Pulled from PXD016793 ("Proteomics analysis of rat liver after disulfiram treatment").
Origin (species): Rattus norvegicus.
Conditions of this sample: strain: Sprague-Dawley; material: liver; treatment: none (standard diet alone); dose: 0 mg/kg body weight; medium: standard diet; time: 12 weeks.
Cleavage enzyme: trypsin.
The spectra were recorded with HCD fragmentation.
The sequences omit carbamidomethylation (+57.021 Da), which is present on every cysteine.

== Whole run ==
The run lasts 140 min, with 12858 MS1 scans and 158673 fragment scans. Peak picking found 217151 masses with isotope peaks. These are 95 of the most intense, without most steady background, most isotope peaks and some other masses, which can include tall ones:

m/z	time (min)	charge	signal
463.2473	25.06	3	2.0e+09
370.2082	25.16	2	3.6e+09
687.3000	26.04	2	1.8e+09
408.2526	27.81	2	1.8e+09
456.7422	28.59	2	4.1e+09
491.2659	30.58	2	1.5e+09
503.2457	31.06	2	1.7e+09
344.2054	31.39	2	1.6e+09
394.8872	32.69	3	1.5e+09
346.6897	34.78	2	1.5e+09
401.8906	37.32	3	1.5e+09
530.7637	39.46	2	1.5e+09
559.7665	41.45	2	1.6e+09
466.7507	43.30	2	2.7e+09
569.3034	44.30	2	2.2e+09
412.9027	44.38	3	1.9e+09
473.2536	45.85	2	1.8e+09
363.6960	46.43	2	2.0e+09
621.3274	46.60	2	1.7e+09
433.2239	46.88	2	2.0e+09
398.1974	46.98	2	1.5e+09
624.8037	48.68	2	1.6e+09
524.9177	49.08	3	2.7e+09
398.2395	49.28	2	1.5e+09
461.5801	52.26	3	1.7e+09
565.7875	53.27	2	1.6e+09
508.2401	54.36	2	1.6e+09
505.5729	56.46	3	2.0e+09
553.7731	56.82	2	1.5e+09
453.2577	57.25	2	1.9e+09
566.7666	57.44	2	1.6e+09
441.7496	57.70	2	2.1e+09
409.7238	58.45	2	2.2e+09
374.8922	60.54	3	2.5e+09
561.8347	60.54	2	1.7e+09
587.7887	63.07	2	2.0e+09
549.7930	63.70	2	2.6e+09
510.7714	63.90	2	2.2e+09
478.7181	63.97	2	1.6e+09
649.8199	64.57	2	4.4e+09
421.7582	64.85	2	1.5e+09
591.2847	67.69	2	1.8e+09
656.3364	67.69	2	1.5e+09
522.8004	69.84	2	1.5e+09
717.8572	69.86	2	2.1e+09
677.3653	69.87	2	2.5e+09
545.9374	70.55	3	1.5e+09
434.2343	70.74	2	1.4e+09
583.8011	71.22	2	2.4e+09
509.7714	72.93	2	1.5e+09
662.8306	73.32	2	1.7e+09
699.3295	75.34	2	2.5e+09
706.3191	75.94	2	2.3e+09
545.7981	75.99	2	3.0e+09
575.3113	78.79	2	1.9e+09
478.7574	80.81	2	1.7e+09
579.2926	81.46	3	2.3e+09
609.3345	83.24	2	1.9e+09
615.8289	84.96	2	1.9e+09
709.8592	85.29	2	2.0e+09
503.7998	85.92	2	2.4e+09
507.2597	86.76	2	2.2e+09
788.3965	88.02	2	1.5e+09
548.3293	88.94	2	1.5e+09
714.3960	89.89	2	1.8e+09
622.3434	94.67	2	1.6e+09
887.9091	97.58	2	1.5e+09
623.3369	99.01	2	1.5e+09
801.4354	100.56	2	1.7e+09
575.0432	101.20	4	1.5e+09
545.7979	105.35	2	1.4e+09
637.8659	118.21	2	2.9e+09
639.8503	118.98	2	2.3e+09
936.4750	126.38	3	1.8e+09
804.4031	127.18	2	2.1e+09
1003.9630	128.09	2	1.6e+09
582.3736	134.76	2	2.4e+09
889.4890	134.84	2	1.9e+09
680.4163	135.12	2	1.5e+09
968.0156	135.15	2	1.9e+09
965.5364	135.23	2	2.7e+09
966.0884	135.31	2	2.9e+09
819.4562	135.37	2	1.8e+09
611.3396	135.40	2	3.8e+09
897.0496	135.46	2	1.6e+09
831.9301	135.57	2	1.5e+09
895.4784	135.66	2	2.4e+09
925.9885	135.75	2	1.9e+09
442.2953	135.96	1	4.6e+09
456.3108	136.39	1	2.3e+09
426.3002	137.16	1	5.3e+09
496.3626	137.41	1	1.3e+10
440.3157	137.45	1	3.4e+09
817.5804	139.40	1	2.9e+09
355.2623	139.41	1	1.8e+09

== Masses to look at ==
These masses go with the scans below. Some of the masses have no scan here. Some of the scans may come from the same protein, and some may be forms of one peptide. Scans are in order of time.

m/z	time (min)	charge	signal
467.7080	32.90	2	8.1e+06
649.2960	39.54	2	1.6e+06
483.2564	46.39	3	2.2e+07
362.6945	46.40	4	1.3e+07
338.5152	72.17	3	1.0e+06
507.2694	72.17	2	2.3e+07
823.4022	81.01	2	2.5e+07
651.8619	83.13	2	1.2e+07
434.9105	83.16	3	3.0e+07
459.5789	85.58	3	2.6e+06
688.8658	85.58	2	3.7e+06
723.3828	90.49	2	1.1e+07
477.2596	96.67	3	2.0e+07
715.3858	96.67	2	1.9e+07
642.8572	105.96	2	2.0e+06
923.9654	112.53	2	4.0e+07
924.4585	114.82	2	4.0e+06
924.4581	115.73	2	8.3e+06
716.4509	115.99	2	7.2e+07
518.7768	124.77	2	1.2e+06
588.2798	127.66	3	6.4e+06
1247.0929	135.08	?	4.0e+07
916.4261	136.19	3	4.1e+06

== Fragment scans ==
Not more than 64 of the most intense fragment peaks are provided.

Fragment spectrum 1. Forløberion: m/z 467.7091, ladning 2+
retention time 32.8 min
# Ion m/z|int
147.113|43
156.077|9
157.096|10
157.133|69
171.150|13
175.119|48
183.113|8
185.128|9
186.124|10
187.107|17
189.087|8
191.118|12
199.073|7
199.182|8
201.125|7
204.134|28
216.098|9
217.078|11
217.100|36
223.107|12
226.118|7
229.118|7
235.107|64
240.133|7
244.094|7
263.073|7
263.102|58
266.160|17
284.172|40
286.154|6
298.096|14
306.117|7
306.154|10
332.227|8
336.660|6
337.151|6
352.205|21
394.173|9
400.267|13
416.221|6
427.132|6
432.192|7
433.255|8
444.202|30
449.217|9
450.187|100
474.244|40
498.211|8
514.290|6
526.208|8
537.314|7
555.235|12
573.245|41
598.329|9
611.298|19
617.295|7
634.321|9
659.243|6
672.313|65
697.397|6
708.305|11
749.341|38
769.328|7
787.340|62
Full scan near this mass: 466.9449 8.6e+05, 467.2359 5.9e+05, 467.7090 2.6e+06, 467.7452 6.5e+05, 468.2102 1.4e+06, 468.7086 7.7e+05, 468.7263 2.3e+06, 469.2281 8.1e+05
Leading candidate: FDVECHK, 0.99
Marked peaks: 147.11 (y1) | 235.11 (a2) | 263.10 (b2) | 266.16 (y2-H2O) | 284.17 (y2) | 336.66 (y5++) | 394.17 (y6++) | 444.20 (y3) | 526.21 (int VECH) | 555.24 (y4-H2O) | 573.25 (y4) | 672.31 (y5) | 769.33 (y6-H2O) | 787.34 (y6)

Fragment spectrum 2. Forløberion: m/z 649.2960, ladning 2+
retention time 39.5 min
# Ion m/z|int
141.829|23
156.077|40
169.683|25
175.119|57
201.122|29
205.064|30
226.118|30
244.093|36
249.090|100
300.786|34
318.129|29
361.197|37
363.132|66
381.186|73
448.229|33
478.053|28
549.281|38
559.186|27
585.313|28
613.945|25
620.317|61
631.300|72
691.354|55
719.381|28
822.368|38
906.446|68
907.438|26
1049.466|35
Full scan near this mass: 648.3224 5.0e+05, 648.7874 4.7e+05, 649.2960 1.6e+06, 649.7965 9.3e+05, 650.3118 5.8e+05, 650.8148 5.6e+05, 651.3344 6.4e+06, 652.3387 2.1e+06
Leading candidate: TM(ox)NISPEQPQH, 0.75
Marked peaks: 156.08 (y1) | 249.09 (b2) | 363.13 (b3) | 381.19 (y3) | 822.37 (y7)

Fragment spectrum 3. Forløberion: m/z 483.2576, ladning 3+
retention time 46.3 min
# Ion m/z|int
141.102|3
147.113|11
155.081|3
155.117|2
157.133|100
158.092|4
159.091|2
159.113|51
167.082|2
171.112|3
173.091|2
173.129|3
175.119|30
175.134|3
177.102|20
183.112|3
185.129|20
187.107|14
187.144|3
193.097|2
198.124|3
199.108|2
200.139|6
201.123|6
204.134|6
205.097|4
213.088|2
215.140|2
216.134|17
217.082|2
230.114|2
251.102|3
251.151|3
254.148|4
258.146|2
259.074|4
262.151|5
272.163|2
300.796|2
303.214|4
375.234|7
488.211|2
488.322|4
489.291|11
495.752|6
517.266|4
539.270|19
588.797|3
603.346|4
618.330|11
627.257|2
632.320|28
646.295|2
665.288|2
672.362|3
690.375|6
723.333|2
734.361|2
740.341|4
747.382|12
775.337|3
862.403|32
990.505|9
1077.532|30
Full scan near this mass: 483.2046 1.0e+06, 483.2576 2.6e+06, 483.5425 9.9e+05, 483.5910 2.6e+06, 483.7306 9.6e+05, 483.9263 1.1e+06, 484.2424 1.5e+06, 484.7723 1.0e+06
Leading candidate: AISVSKDEEWKR, 0.99
Marked peaks: 157.13 (a2) | 158.09 (y1-NH3) | 159.09 (Imm-W) | 159.11 (int SV-CO) | 173.13 (int IS-CO) | 175.12 (y1) | 183.11 (int IS-H2O) | 185.13 (b2) | 187.11 (int SV) | 198.12 (int SK-H2O) | 201.12 (int IS) | 216.13 (int SK) | 254.15 (b3-H2O) | 272.16 (b3) | 303.21 (y2) | 489.29 (y3) | 495.75 (y7++) | 539.27 (y8++) | 588.80 (y9++) | 618.33 (y4) | 632.32 (y10++) | 747.38 (y5) | 862.40 (y6) | 990.51 (y7) | 1077.53 (y8)

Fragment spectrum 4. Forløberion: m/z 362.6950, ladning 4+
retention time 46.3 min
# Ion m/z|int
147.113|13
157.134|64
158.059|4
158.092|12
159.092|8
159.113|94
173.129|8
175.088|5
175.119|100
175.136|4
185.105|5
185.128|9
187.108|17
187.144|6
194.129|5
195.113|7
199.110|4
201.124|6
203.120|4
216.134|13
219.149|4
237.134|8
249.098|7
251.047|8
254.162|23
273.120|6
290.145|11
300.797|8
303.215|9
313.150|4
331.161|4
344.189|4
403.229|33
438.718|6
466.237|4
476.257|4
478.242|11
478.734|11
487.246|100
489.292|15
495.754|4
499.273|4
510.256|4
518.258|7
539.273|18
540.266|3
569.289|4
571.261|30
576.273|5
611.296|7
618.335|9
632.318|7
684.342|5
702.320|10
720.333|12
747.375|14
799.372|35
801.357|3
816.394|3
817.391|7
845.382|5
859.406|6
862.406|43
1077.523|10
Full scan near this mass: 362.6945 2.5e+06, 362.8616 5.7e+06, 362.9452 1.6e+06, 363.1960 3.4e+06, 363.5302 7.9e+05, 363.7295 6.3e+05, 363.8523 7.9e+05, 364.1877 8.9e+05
The same neutral mass as scan 3, in a different charge state and at about the same time. The peaks in common include scan 3's y3, y4, y5, y6, y7++, y8, y8++ and y10++.
Leading candidate: AISVSKDEEWKR, 0.99
Marked peaks: 157.13 (a2) | 158.09 (y1-NH3) | 159.09 (Imm-W) | 159.11 (int SV-CO) | 173.13 (int IS-CO) | 175.12 (y1) | 185.13 (b2) | 187.11 (int SV) | 201.12 (int IS) | 216.13 (int SK) | 303.22 (y2) | 313.15 (int SKD-H2O) | 331.16 (int SKD) | 487.25 (y7-NH3++) | 489.29 (y3) | 495.75 (y7++) | 539.27 (y8++) | 618.34 (y4) | 632.32 (y10++) | 747.38 (y5) | 845.38 (y6-NH3) | 862.41 (y6) | 1077.52 (y8)

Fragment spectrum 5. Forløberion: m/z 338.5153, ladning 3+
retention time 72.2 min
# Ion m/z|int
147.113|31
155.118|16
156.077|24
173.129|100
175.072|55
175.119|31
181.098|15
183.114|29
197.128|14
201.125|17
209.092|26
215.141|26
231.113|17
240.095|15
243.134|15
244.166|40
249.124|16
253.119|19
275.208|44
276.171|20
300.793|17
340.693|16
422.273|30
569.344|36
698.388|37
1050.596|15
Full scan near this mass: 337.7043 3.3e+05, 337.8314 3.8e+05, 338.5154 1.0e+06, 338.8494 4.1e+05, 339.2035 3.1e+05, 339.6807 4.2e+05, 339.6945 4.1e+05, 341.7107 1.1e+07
Leading candidate: DSIEFFKK, 0.99
Marked peaks: 147.11 (y1) | 175.07 (a2) | 275.21 (y2) | 340.69 (y5-H2O++) | 422.27 (y3) | 569.34 (y4) | 698.39 (y5)

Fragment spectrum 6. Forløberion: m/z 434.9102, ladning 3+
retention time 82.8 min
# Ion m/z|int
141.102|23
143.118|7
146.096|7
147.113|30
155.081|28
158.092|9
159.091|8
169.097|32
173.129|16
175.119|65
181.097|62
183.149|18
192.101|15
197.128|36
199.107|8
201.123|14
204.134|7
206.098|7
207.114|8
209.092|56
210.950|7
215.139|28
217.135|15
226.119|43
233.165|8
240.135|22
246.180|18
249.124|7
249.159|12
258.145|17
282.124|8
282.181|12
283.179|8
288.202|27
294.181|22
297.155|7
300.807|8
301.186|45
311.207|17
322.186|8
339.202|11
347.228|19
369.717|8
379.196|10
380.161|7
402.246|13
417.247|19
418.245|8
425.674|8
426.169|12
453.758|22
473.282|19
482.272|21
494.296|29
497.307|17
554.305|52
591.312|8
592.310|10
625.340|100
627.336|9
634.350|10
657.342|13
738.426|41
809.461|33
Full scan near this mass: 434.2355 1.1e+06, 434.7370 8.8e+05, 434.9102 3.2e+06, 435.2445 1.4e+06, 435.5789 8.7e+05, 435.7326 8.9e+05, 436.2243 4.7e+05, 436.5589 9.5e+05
Leading candidate: EPLGPALAHELR, 0.99
Marked peaks: 158.09 (y1-NH3) | 175.12 (y1) | 199.11 (a2) | 209.09 (b2-H2O) | 226.12 (int GPA) | 282.18 (int PAL) | 288.20 (y2) | 322.19 (int LAH) | 339.20 (int LGPA) | 369.72 (y6++) | 379.20 (b4-H2O) | 417.25 (y3) | 453.76 (y8++) | 482.27 (y9++) | 554.31 (y4) | 625.34 (y5) | 738.43 (y6) | 809.46 (y7)

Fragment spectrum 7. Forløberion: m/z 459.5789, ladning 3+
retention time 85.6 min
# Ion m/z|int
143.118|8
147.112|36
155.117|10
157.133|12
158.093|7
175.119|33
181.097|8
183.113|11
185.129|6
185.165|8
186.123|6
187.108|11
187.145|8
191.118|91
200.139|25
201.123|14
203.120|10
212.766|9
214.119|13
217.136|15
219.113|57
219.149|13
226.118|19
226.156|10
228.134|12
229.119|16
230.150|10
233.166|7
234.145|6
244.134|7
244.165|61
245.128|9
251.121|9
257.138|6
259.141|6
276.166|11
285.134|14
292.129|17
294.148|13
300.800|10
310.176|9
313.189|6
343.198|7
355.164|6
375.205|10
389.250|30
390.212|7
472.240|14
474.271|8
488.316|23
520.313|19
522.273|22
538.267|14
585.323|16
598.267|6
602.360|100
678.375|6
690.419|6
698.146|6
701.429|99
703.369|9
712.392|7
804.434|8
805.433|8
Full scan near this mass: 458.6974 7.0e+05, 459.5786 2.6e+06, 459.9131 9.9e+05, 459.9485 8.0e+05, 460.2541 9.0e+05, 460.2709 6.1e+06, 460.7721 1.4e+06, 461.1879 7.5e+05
Leading candidate: KDVEINGVFMPK, 0.99
Marked peaks: 147.11 (y1) | 226.12 (b2-H2O) | 226.16 (y2-H2O) | 244.17 (y2) | 343.20 (b3) | 375.21 (y3) | 472.24 (b4) | 522.27 (y4) | 585.32 (b5)

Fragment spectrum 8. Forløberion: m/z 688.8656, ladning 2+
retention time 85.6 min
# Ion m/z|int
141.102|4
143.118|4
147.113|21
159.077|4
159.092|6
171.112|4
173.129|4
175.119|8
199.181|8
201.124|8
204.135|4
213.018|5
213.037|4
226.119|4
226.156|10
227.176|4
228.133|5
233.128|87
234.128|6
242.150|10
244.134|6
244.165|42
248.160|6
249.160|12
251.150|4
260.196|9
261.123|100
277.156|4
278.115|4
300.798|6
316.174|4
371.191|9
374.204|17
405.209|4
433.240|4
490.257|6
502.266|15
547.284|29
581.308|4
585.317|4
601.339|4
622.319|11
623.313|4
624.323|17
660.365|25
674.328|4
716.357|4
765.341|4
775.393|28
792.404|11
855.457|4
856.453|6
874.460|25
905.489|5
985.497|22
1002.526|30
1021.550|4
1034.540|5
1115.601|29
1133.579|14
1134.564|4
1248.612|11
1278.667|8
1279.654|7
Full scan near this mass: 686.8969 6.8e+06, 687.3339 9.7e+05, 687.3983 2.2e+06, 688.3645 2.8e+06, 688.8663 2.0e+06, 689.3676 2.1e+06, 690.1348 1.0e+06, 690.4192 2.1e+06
Same neutral mass as scan 7, at another charge and at about the same time. Shared peaks include scan 7's b5, y1 and y2.
Leading candidate: KDVEINGVFMPK, 0.99
Marked peaks: 147.11 (y1) | 226.12 (b2-H2O) | 226.16 (y2-H2O) | 244.13 (b2) | 244.17 (y2) | 585.32 (b5) | 775.39 (y7-NH3) | 792.40 (y7) | 855.46 (b8) | 905.49 (y8) | 985.50 (b9-NH3) | 1002.53 (b9) | 1034.54 (y9) | 1115.60 (y10-H2O) | 1133.58 (b10) | 1248.61 (y11)
Likely also present: PYIQVDIGGGQTK, charge 2, m/z 688.36; its peaks: 248.16 (y2) | 261.12 (b2) | 374.20 (b3) | 433.24 (y4) | 502.27 (b4) | 547.28 (y6) | 660.37 (y7) | 716.36 (b6) | 874.46 (y9) | 1278.67 (y12)

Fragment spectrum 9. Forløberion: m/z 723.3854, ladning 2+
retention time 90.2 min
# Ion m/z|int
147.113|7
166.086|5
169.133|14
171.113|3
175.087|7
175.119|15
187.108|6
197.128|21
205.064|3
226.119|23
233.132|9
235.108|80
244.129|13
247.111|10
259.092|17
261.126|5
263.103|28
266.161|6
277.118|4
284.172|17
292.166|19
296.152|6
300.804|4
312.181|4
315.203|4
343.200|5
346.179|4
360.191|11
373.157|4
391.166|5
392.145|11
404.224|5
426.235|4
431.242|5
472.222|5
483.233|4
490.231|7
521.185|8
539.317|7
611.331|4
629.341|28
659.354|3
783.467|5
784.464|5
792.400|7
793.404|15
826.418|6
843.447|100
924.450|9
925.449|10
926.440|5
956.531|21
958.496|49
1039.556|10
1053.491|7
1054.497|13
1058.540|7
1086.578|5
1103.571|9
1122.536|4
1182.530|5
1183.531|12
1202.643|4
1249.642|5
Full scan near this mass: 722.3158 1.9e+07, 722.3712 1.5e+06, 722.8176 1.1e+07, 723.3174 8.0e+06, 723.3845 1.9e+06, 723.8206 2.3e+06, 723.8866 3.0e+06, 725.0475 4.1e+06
Leading candidate: GSVVM(ox)IPSYALHR, 0.99
Marked peaks: 175.12 (y1) | 226.12 (b3-H2O) | 244.13 (b3) | 312.18 (y2) | 315.20 (a4) | 343.20 (b4) | 346.18 (int VVM(ox)) | 426.24 (b5-CH4SO) | 472.22 (b5-H2O) | 490.23 (b5) | 539.32 (b6-CH4SO) | 659.35 (y5) | 826.42 (y7-NH3) | 843.45 (y7) | 956.53 (y8) | 1103.57 (y9) | 1202.64 (y10)
Likely also present: DFEEMYPTFHK, charge 2, m/z 722.32; its peaks: 147.11 (y1) | 263.10 (b2) | 284.17 (y2) | 392.15 (b3) | 431.24 (y3) | 521.19 (b4) | 629.34 (y5) | 792.40 (y6)

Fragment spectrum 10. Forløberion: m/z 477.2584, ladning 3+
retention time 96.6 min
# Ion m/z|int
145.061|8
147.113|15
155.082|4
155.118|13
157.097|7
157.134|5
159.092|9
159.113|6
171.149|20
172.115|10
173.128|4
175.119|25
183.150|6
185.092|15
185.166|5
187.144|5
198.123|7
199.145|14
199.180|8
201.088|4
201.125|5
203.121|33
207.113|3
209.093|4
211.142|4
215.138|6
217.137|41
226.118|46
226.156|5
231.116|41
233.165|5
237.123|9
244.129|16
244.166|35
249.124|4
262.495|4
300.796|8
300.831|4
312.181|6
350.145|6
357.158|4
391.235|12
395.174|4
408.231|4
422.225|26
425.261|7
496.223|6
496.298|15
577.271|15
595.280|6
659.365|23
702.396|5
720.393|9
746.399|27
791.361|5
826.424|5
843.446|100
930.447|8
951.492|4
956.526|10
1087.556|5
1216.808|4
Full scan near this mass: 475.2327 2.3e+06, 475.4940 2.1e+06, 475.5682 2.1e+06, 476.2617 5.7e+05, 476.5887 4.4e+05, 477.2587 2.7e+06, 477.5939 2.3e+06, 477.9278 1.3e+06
Against scan 9, the neutral mass is about 16.00 Da lighter. Shared peaks include scan 9's b3, y1, y2, y5, y7 and y8. Moved by the same mass: that scan's y9 to 1087.56.
Leading candidate: GSVVMIPSYALHR, 0.99
Marked peaks: 145.06 (b2) | 157.10 (int PS-CO) | 171.15 (int VV-CO) | 175.12 (y1) | 183.15 (int IP-CO) | 185.09 (int PS) | 199.15 (int VV) | 203.12 (int VM-CO) | 211.14 (int IP) | 226.12 (b3-H2O) | 231.12 (int VM) | 244.13 (b3) | 312.18 (y2) | 408.23 (y3-NH3) | 422.23 (y7++) | 425.26 (y3) | 496.30 (y4) | 659.37 (y5) | 746.40 (y6) | 826.42 (y7-NH3) | 843.45 (y7) | 956.53 (y8) | 1087.56 (y9)

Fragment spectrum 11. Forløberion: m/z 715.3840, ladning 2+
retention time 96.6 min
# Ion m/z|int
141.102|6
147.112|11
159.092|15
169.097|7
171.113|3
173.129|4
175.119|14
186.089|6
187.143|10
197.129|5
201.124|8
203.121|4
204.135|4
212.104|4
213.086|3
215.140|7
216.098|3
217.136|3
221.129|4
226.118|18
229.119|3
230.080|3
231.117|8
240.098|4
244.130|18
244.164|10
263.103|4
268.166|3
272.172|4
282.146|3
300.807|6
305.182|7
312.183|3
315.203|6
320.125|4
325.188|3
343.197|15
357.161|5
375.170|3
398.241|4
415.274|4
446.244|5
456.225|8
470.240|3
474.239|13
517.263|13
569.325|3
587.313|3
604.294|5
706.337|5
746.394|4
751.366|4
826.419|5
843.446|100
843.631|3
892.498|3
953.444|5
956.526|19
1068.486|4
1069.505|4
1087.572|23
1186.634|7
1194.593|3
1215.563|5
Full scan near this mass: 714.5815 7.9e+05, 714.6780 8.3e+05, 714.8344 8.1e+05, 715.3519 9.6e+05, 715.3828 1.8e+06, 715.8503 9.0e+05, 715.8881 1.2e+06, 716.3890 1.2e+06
The same neutral mass as scan 10, in a different charge state and at about the same time. Shared peaks include scan 10's b3, y1, y2, y6, y7, y8 and y9.
Leading candidate: GSVVMIPSYALHR, 0.99
Marked peaks: 175.12 (y1) | 203.12 (int VM-CO) | 226.12 (b3-H2O) | 231.12 (int VM) | 244.13 (b3) | 312.18 (y2) | 315.20 (a4) | 325.19 (b4-H2O) | 343.20 (b4) | 446.24 (a5) | 456.23 (b5-H2O) | 474.24 (b5) | 587.31 (b6) | 746.39 (y6) | 826.42 (y7-NH3) | 843.45 (y7) | 956.53 (y8) | 1087.57 (y9) | 1186.63 (y10)

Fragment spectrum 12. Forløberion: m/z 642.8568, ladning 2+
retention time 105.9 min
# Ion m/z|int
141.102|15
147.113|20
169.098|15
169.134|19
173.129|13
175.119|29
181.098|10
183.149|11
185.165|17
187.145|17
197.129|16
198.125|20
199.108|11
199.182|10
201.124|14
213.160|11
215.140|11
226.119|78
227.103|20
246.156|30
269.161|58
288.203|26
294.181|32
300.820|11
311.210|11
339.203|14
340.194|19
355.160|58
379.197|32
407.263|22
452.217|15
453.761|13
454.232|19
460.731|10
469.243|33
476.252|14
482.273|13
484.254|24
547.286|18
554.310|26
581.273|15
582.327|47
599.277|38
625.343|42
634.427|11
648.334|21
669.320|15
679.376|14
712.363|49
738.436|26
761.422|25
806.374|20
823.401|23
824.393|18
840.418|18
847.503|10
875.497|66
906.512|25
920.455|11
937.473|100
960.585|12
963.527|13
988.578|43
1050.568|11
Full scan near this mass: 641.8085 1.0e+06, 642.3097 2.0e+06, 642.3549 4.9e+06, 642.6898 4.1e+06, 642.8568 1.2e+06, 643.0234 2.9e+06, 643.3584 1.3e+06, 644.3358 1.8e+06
Compared with scan 6, this peptide measures about 18.01 Da lighter. Recurring here: scan 6's y1, y2, y4, y5, y6, y8++ and y9++.
Leading candidate: (pyro)-EPLGPALAHELR, 0.70
Marked peaks: 175.12 (y1) | 181.10 (a2) | 226.12 (int GPA) | 288.20 (y2) | 294.18 (a3) | 339.20 (int LGPA) | 379.20 (b4) | 453.76 (y8++) | 476.25 (b5) | 482.27 (y9++) | 547.29 (b6) | 554.31 (y4) | 625.34 (y5) | 738.44 (y6) | 906.51 (y8) | 963.53 (y9)

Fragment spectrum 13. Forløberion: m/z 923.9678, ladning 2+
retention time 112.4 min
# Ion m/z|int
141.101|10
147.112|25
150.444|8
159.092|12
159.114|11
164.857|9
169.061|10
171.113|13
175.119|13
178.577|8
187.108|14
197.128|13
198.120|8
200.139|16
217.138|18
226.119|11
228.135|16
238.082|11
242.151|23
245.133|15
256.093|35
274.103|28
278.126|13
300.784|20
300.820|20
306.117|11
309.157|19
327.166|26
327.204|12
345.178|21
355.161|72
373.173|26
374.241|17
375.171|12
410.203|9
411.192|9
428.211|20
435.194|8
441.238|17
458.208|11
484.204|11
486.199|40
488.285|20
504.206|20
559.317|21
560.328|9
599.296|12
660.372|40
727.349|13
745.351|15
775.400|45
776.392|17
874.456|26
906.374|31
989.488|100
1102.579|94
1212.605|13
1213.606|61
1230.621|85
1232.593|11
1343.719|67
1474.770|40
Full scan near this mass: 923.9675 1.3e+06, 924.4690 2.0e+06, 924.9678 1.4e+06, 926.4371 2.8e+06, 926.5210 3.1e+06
Leading candidate: EGSVMLQIDVDTANGGLK, 0.99
Marked peaks: 147.11 (y1) | 159.11 (int SV-CO) | 169.06 (b2-H2O) | 171.11 (int GL) | 187.11 (int SV) | 217.14 (int ML-CO) | 228.14 (int GGL) | 242.15 (int LQ) | 245.13 (int ML) | 256.09 (b3-H2O) | 274.10 (b3) | 345.18 (a4) | 355.16 (b4-H2O) | 373.17 (b4) | 374.24 (y4) | 375.17 (int GSVM) | 486.20 (b5-H2O) | 488.29 (y5) | 504.21 (b5) | 559.32 (y6) | 599.30 (b6-H2O) | 660.37 (y7) | 727.35 (b7-H2O) | 745.35 (b7) | 775.40 (y8) | 874.46 (y9) | 989.49 (y10) | 1102.58 (y11) | 1212.61 (y12-H2O) | 1213.61 (y12-NH3) | 1230.62 (y12) | 1343.72 (y13) | 1474.77 (y14)

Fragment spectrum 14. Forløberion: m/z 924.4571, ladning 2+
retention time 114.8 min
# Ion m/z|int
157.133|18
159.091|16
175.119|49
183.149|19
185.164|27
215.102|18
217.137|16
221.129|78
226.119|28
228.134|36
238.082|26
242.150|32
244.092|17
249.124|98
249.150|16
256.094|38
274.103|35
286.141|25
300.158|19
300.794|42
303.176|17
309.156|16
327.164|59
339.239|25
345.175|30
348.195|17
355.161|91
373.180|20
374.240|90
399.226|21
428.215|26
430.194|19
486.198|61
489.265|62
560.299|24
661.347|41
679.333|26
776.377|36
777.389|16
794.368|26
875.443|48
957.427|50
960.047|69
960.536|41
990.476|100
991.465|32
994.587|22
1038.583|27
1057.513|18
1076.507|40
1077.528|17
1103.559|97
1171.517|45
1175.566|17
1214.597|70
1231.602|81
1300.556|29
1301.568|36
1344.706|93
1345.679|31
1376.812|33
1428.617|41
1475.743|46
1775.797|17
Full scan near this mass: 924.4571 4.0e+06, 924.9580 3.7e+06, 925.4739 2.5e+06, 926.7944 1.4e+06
Compared with scan 13, the neutral mass is about 0.98 Da heavier. The peaks in common include that scan's b3 and y4. Moved by the same mass: that scan's y5 to 489.27, y6 to 560.30, y7 to 661.35, y8 to 776.38, y9 to 875.44.
Leading candidate: EGSVMLQIDVDTAN(deam)GGLK, 0.99
Marked peaks: 215.10 (int DV) | 228.13 (int GGL) | 242.15 (int LQ) | 244.09 (int AN(deam)G) | 256.09 (b3-H2O) | 274.10 (b3) | 355.16 (b4-H2O) | 374.24 (y4) | 486.20 (b5-H2O) | 489.27 (y5) | 560.30 (y6) | 661.35 (y7) | 776.38 (y8) | 875.44 (y9) | 990.48 (y10) | 1103.56 (y11) | 1214.60 (y12-NH3) | 1231.60 (y12) | 1344.71 (y13) | 1475.74 (y14)

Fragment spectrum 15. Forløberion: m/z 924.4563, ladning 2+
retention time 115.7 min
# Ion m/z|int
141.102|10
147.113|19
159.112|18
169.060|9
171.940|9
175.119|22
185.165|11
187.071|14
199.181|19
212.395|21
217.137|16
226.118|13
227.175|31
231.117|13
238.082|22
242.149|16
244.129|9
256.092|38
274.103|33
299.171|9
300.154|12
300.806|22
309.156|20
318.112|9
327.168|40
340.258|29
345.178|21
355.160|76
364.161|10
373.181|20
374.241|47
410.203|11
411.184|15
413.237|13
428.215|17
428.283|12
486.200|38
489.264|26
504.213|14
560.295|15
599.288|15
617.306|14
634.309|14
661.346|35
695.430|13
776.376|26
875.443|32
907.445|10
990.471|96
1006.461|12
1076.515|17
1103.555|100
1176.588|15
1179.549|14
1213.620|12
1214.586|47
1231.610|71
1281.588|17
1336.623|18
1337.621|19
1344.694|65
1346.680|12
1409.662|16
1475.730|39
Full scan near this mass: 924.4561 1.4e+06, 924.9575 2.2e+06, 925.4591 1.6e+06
Same precursor as scan 14. Shared peaks include scan 14's y7, y8, y9, y10, y11, y12, y13 and y14.
Leading candidate: EGSVMLQIDVDTAN(deam)GGLK, 0.99
Marked peaks: 147.11 (y1) | 169.06 (b2-H2O) | 187.07 (b2) | 226.12 (int GSV-H2O) | 231.12 (int VM) | 242.15 (int LQ) | 244.13 (int GSV) | 256.09 (b3-H2O) | 274.10 (b3) | 355.16 (b4-H2O) | 374.24 (y4) | 486.20 (b5-H2O) | 489.26 (y5) | 504.21 (b5) | 560.30 (y6) | 599.29 (b6-H2O) | 661.35 (y7) | 776.38 (y8) | 875.44 (y9) | 990.47 (y10) | 1103.56 (y11) | 1214.59 (y12-NH3) | 1231.61 (y12) | 1344.69 (y13) | 1475.73 (y14)

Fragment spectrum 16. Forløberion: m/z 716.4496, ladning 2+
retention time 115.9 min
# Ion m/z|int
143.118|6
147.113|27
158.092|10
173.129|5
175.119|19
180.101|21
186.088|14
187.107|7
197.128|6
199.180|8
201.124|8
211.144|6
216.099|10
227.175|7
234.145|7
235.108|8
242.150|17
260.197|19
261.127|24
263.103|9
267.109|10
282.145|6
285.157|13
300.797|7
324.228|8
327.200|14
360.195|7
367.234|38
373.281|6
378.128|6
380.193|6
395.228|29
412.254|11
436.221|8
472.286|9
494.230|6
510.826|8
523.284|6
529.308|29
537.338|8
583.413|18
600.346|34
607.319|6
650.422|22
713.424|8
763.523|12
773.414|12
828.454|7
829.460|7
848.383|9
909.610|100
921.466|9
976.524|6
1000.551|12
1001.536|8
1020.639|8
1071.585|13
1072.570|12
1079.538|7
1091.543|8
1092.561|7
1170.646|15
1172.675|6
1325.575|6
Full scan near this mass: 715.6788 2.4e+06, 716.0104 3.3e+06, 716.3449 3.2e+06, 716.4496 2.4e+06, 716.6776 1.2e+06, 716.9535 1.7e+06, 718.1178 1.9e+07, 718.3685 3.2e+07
Leading candidate: (pyro)-QGLLQPTKPIILK, 0.99
Marked peaks: 147.11 (y1) | 260.20 (y2) | 282.15 (b3) | 324.23 (int PII) | 327.20 (int PTK) | 367.23 (a4) | 373.28 (y3) | 395.23 (b4) | 412.25 (int GLLQ) | 510.83 (y9-NH3++) | 523.28 (b5) | 537.34 (int PTKPI) | 583.41 (y5) | 650.42 (int PTKPII) | 909.61 (y8) | 1020.64 (y9-NH3)

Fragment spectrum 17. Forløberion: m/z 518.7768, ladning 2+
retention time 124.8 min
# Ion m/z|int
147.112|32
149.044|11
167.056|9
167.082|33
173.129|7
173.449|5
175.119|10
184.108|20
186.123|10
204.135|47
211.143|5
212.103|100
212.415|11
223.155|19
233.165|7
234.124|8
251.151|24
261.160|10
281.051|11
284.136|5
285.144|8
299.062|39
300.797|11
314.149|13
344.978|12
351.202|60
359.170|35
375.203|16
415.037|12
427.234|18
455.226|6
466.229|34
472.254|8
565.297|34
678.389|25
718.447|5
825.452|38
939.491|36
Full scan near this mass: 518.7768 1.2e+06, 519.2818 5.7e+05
Leading candidate: PNFLVDFGK, 0.99
Marked peaks: 147.11 (y1) | 184.11 (a2) | 186.12 (y2-H2O) | 204.14 (y2) | 212.10 (b2) | 233.17 (int FL-CO) | 261.16 (int FL) | 351.20 (y3) | 359.17 (b3) | 375.20 (int NFL) | 455.23 (b4-NH3) | 466.23 (y4) | 472.25 (b4) | 565.30 (y5) | 678.39 (y6) | 825.45 (y7) | 939.49 (y8)

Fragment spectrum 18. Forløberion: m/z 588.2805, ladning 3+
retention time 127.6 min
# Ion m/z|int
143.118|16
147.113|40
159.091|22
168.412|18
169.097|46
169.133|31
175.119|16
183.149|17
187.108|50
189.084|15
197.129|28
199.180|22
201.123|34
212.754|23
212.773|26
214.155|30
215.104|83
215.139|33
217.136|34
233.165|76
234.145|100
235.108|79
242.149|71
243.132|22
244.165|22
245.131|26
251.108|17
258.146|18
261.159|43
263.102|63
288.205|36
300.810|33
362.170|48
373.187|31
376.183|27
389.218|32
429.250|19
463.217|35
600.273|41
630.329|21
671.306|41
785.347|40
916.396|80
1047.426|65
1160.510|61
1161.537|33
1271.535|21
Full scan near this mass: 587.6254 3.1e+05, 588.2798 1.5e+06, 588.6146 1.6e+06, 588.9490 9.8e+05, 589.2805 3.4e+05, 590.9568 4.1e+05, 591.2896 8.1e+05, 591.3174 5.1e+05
Leading candidate: VDFLQLMMNAHNDSK, 0.99
Marked peaks: 147.11 (y1) | 187.11 (a2) | 215.10 (b2) | 234.15 (y2) | 362.17 (b3) | 373.19 (int QLM) | 376.18 (int DFL) | 389.22 (int FLQ) | 463.22 (y4) | 600.27 (y5) | 671.31 (y6) | 785.35 (y7) | 916.40 (y8) | 1047.43 (y9) | 1160.51 (y10) | 1271.54 (y11-NH3)

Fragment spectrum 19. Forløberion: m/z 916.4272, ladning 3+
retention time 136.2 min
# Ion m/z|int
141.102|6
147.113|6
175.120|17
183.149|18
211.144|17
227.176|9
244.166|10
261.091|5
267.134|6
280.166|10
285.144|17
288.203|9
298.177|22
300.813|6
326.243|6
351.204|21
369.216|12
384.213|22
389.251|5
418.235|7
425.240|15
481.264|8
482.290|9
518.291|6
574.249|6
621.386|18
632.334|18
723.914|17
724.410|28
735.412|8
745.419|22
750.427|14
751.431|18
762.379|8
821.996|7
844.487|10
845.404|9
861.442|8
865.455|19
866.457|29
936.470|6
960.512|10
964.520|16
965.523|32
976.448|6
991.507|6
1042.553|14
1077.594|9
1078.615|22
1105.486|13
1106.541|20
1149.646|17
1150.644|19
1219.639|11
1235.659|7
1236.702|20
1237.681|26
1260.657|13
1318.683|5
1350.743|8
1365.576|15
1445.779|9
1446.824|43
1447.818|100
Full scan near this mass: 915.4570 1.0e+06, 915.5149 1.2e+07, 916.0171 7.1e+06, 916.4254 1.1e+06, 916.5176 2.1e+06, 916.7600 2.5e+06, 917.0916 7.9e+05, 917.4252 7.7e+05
Leading candidate: APPTYDTVMEMEYLDM(ox)VLNETLR, 0.99
Marked peaks: 141.10 (a2) | 175.12 (y1) | 288.20 (y2) | 389.25 (y3) | 518.29 (y4) | 632.33 (y5) | 745.42 (y6) | 844.49 (y7) | 845.40 (b8) | 976.45 (b9) | 991.51 (y8) | 1042.55 (y9-CH4SO) | 1105.49 (b10) | 1106.54 (y9) | 1219.64 (y10) | 1365.58 (b12)

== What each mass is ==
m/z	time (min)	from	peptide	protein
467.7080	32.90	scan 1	FDVECHK	Cyp3a1
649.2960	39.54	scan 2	TM(ox)NISPEQPQH (uncertain)	Sec23ip, if the peptide is right
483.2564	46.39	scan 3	AISVSKDEEWKR	a variant or close relative of Cyp3a1
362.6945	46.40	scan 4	AISVSKDEEWKR	a variant or close relative of Cyp3a1
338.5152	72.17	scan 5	DSIEFFKK	Cyp3a1
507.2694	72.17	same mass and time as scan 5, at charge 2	DSIEFFKK	Cyp3a1
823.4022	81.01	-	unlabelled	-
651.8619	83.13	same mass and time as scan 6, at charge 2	EPLGPALAHELR	Selenbp1
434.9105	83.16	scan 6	EPLGPALAHELR	Selenbp1
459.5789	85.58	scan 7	KDVEINGVFMPK	Cyp3a1
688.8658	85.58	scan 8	KDVEINGVFMPK	Cyp3a1
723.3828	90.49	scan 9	GSVVM(ox)IPSYALHR	Cyp3a1
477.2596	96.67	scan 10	GSVVMIPSYALHR	Cyp3a1
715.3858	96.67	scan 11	GSVVMIPSYALHR	Cyp3a1
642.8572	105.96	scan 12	(pyro)-EPLGPALAHELR (uncertain)	Selenbp1, if the peptide is right
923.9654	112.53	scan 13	EGSVMLQIDVDTANGGLK	Selenbp1
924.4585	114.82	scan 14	EGSVMLQIDVDTAN(deam)GGLK	Selenbp1
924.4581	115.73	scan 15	EGSVMLQIDVDTAN(deam)GGLK	Selenbp1
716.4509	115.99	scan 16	(pyro)-QGLLQPTKPIILK	Cyp3a1
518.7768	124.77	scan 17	PNFLVDFGK	Selenbp1
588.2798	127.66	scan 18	VDFLQLMMNAHNDSK	Cyp3a1
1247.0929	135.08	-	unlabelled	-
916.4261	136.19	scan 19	APPTYDTVMEMEYLDM(ox)VLNETLR	Cyp3a1

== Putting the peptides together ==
- Scans 1, 3, 4, 5, 7, 8, 9, 10, 11, 16, 18 and 19: 8 peptides of Cytochrome P450 3A1 (Cyp3a1, P04800) or of its close relatives.
- Scans 6, 13, 14, 15 and 17: 3 peptides of Methanethiol oxidase (Selenbp1, Q8VIF7). These scans cover residues 420-437 and 440-460 of its 472 residues. Scan 12 may belong here too.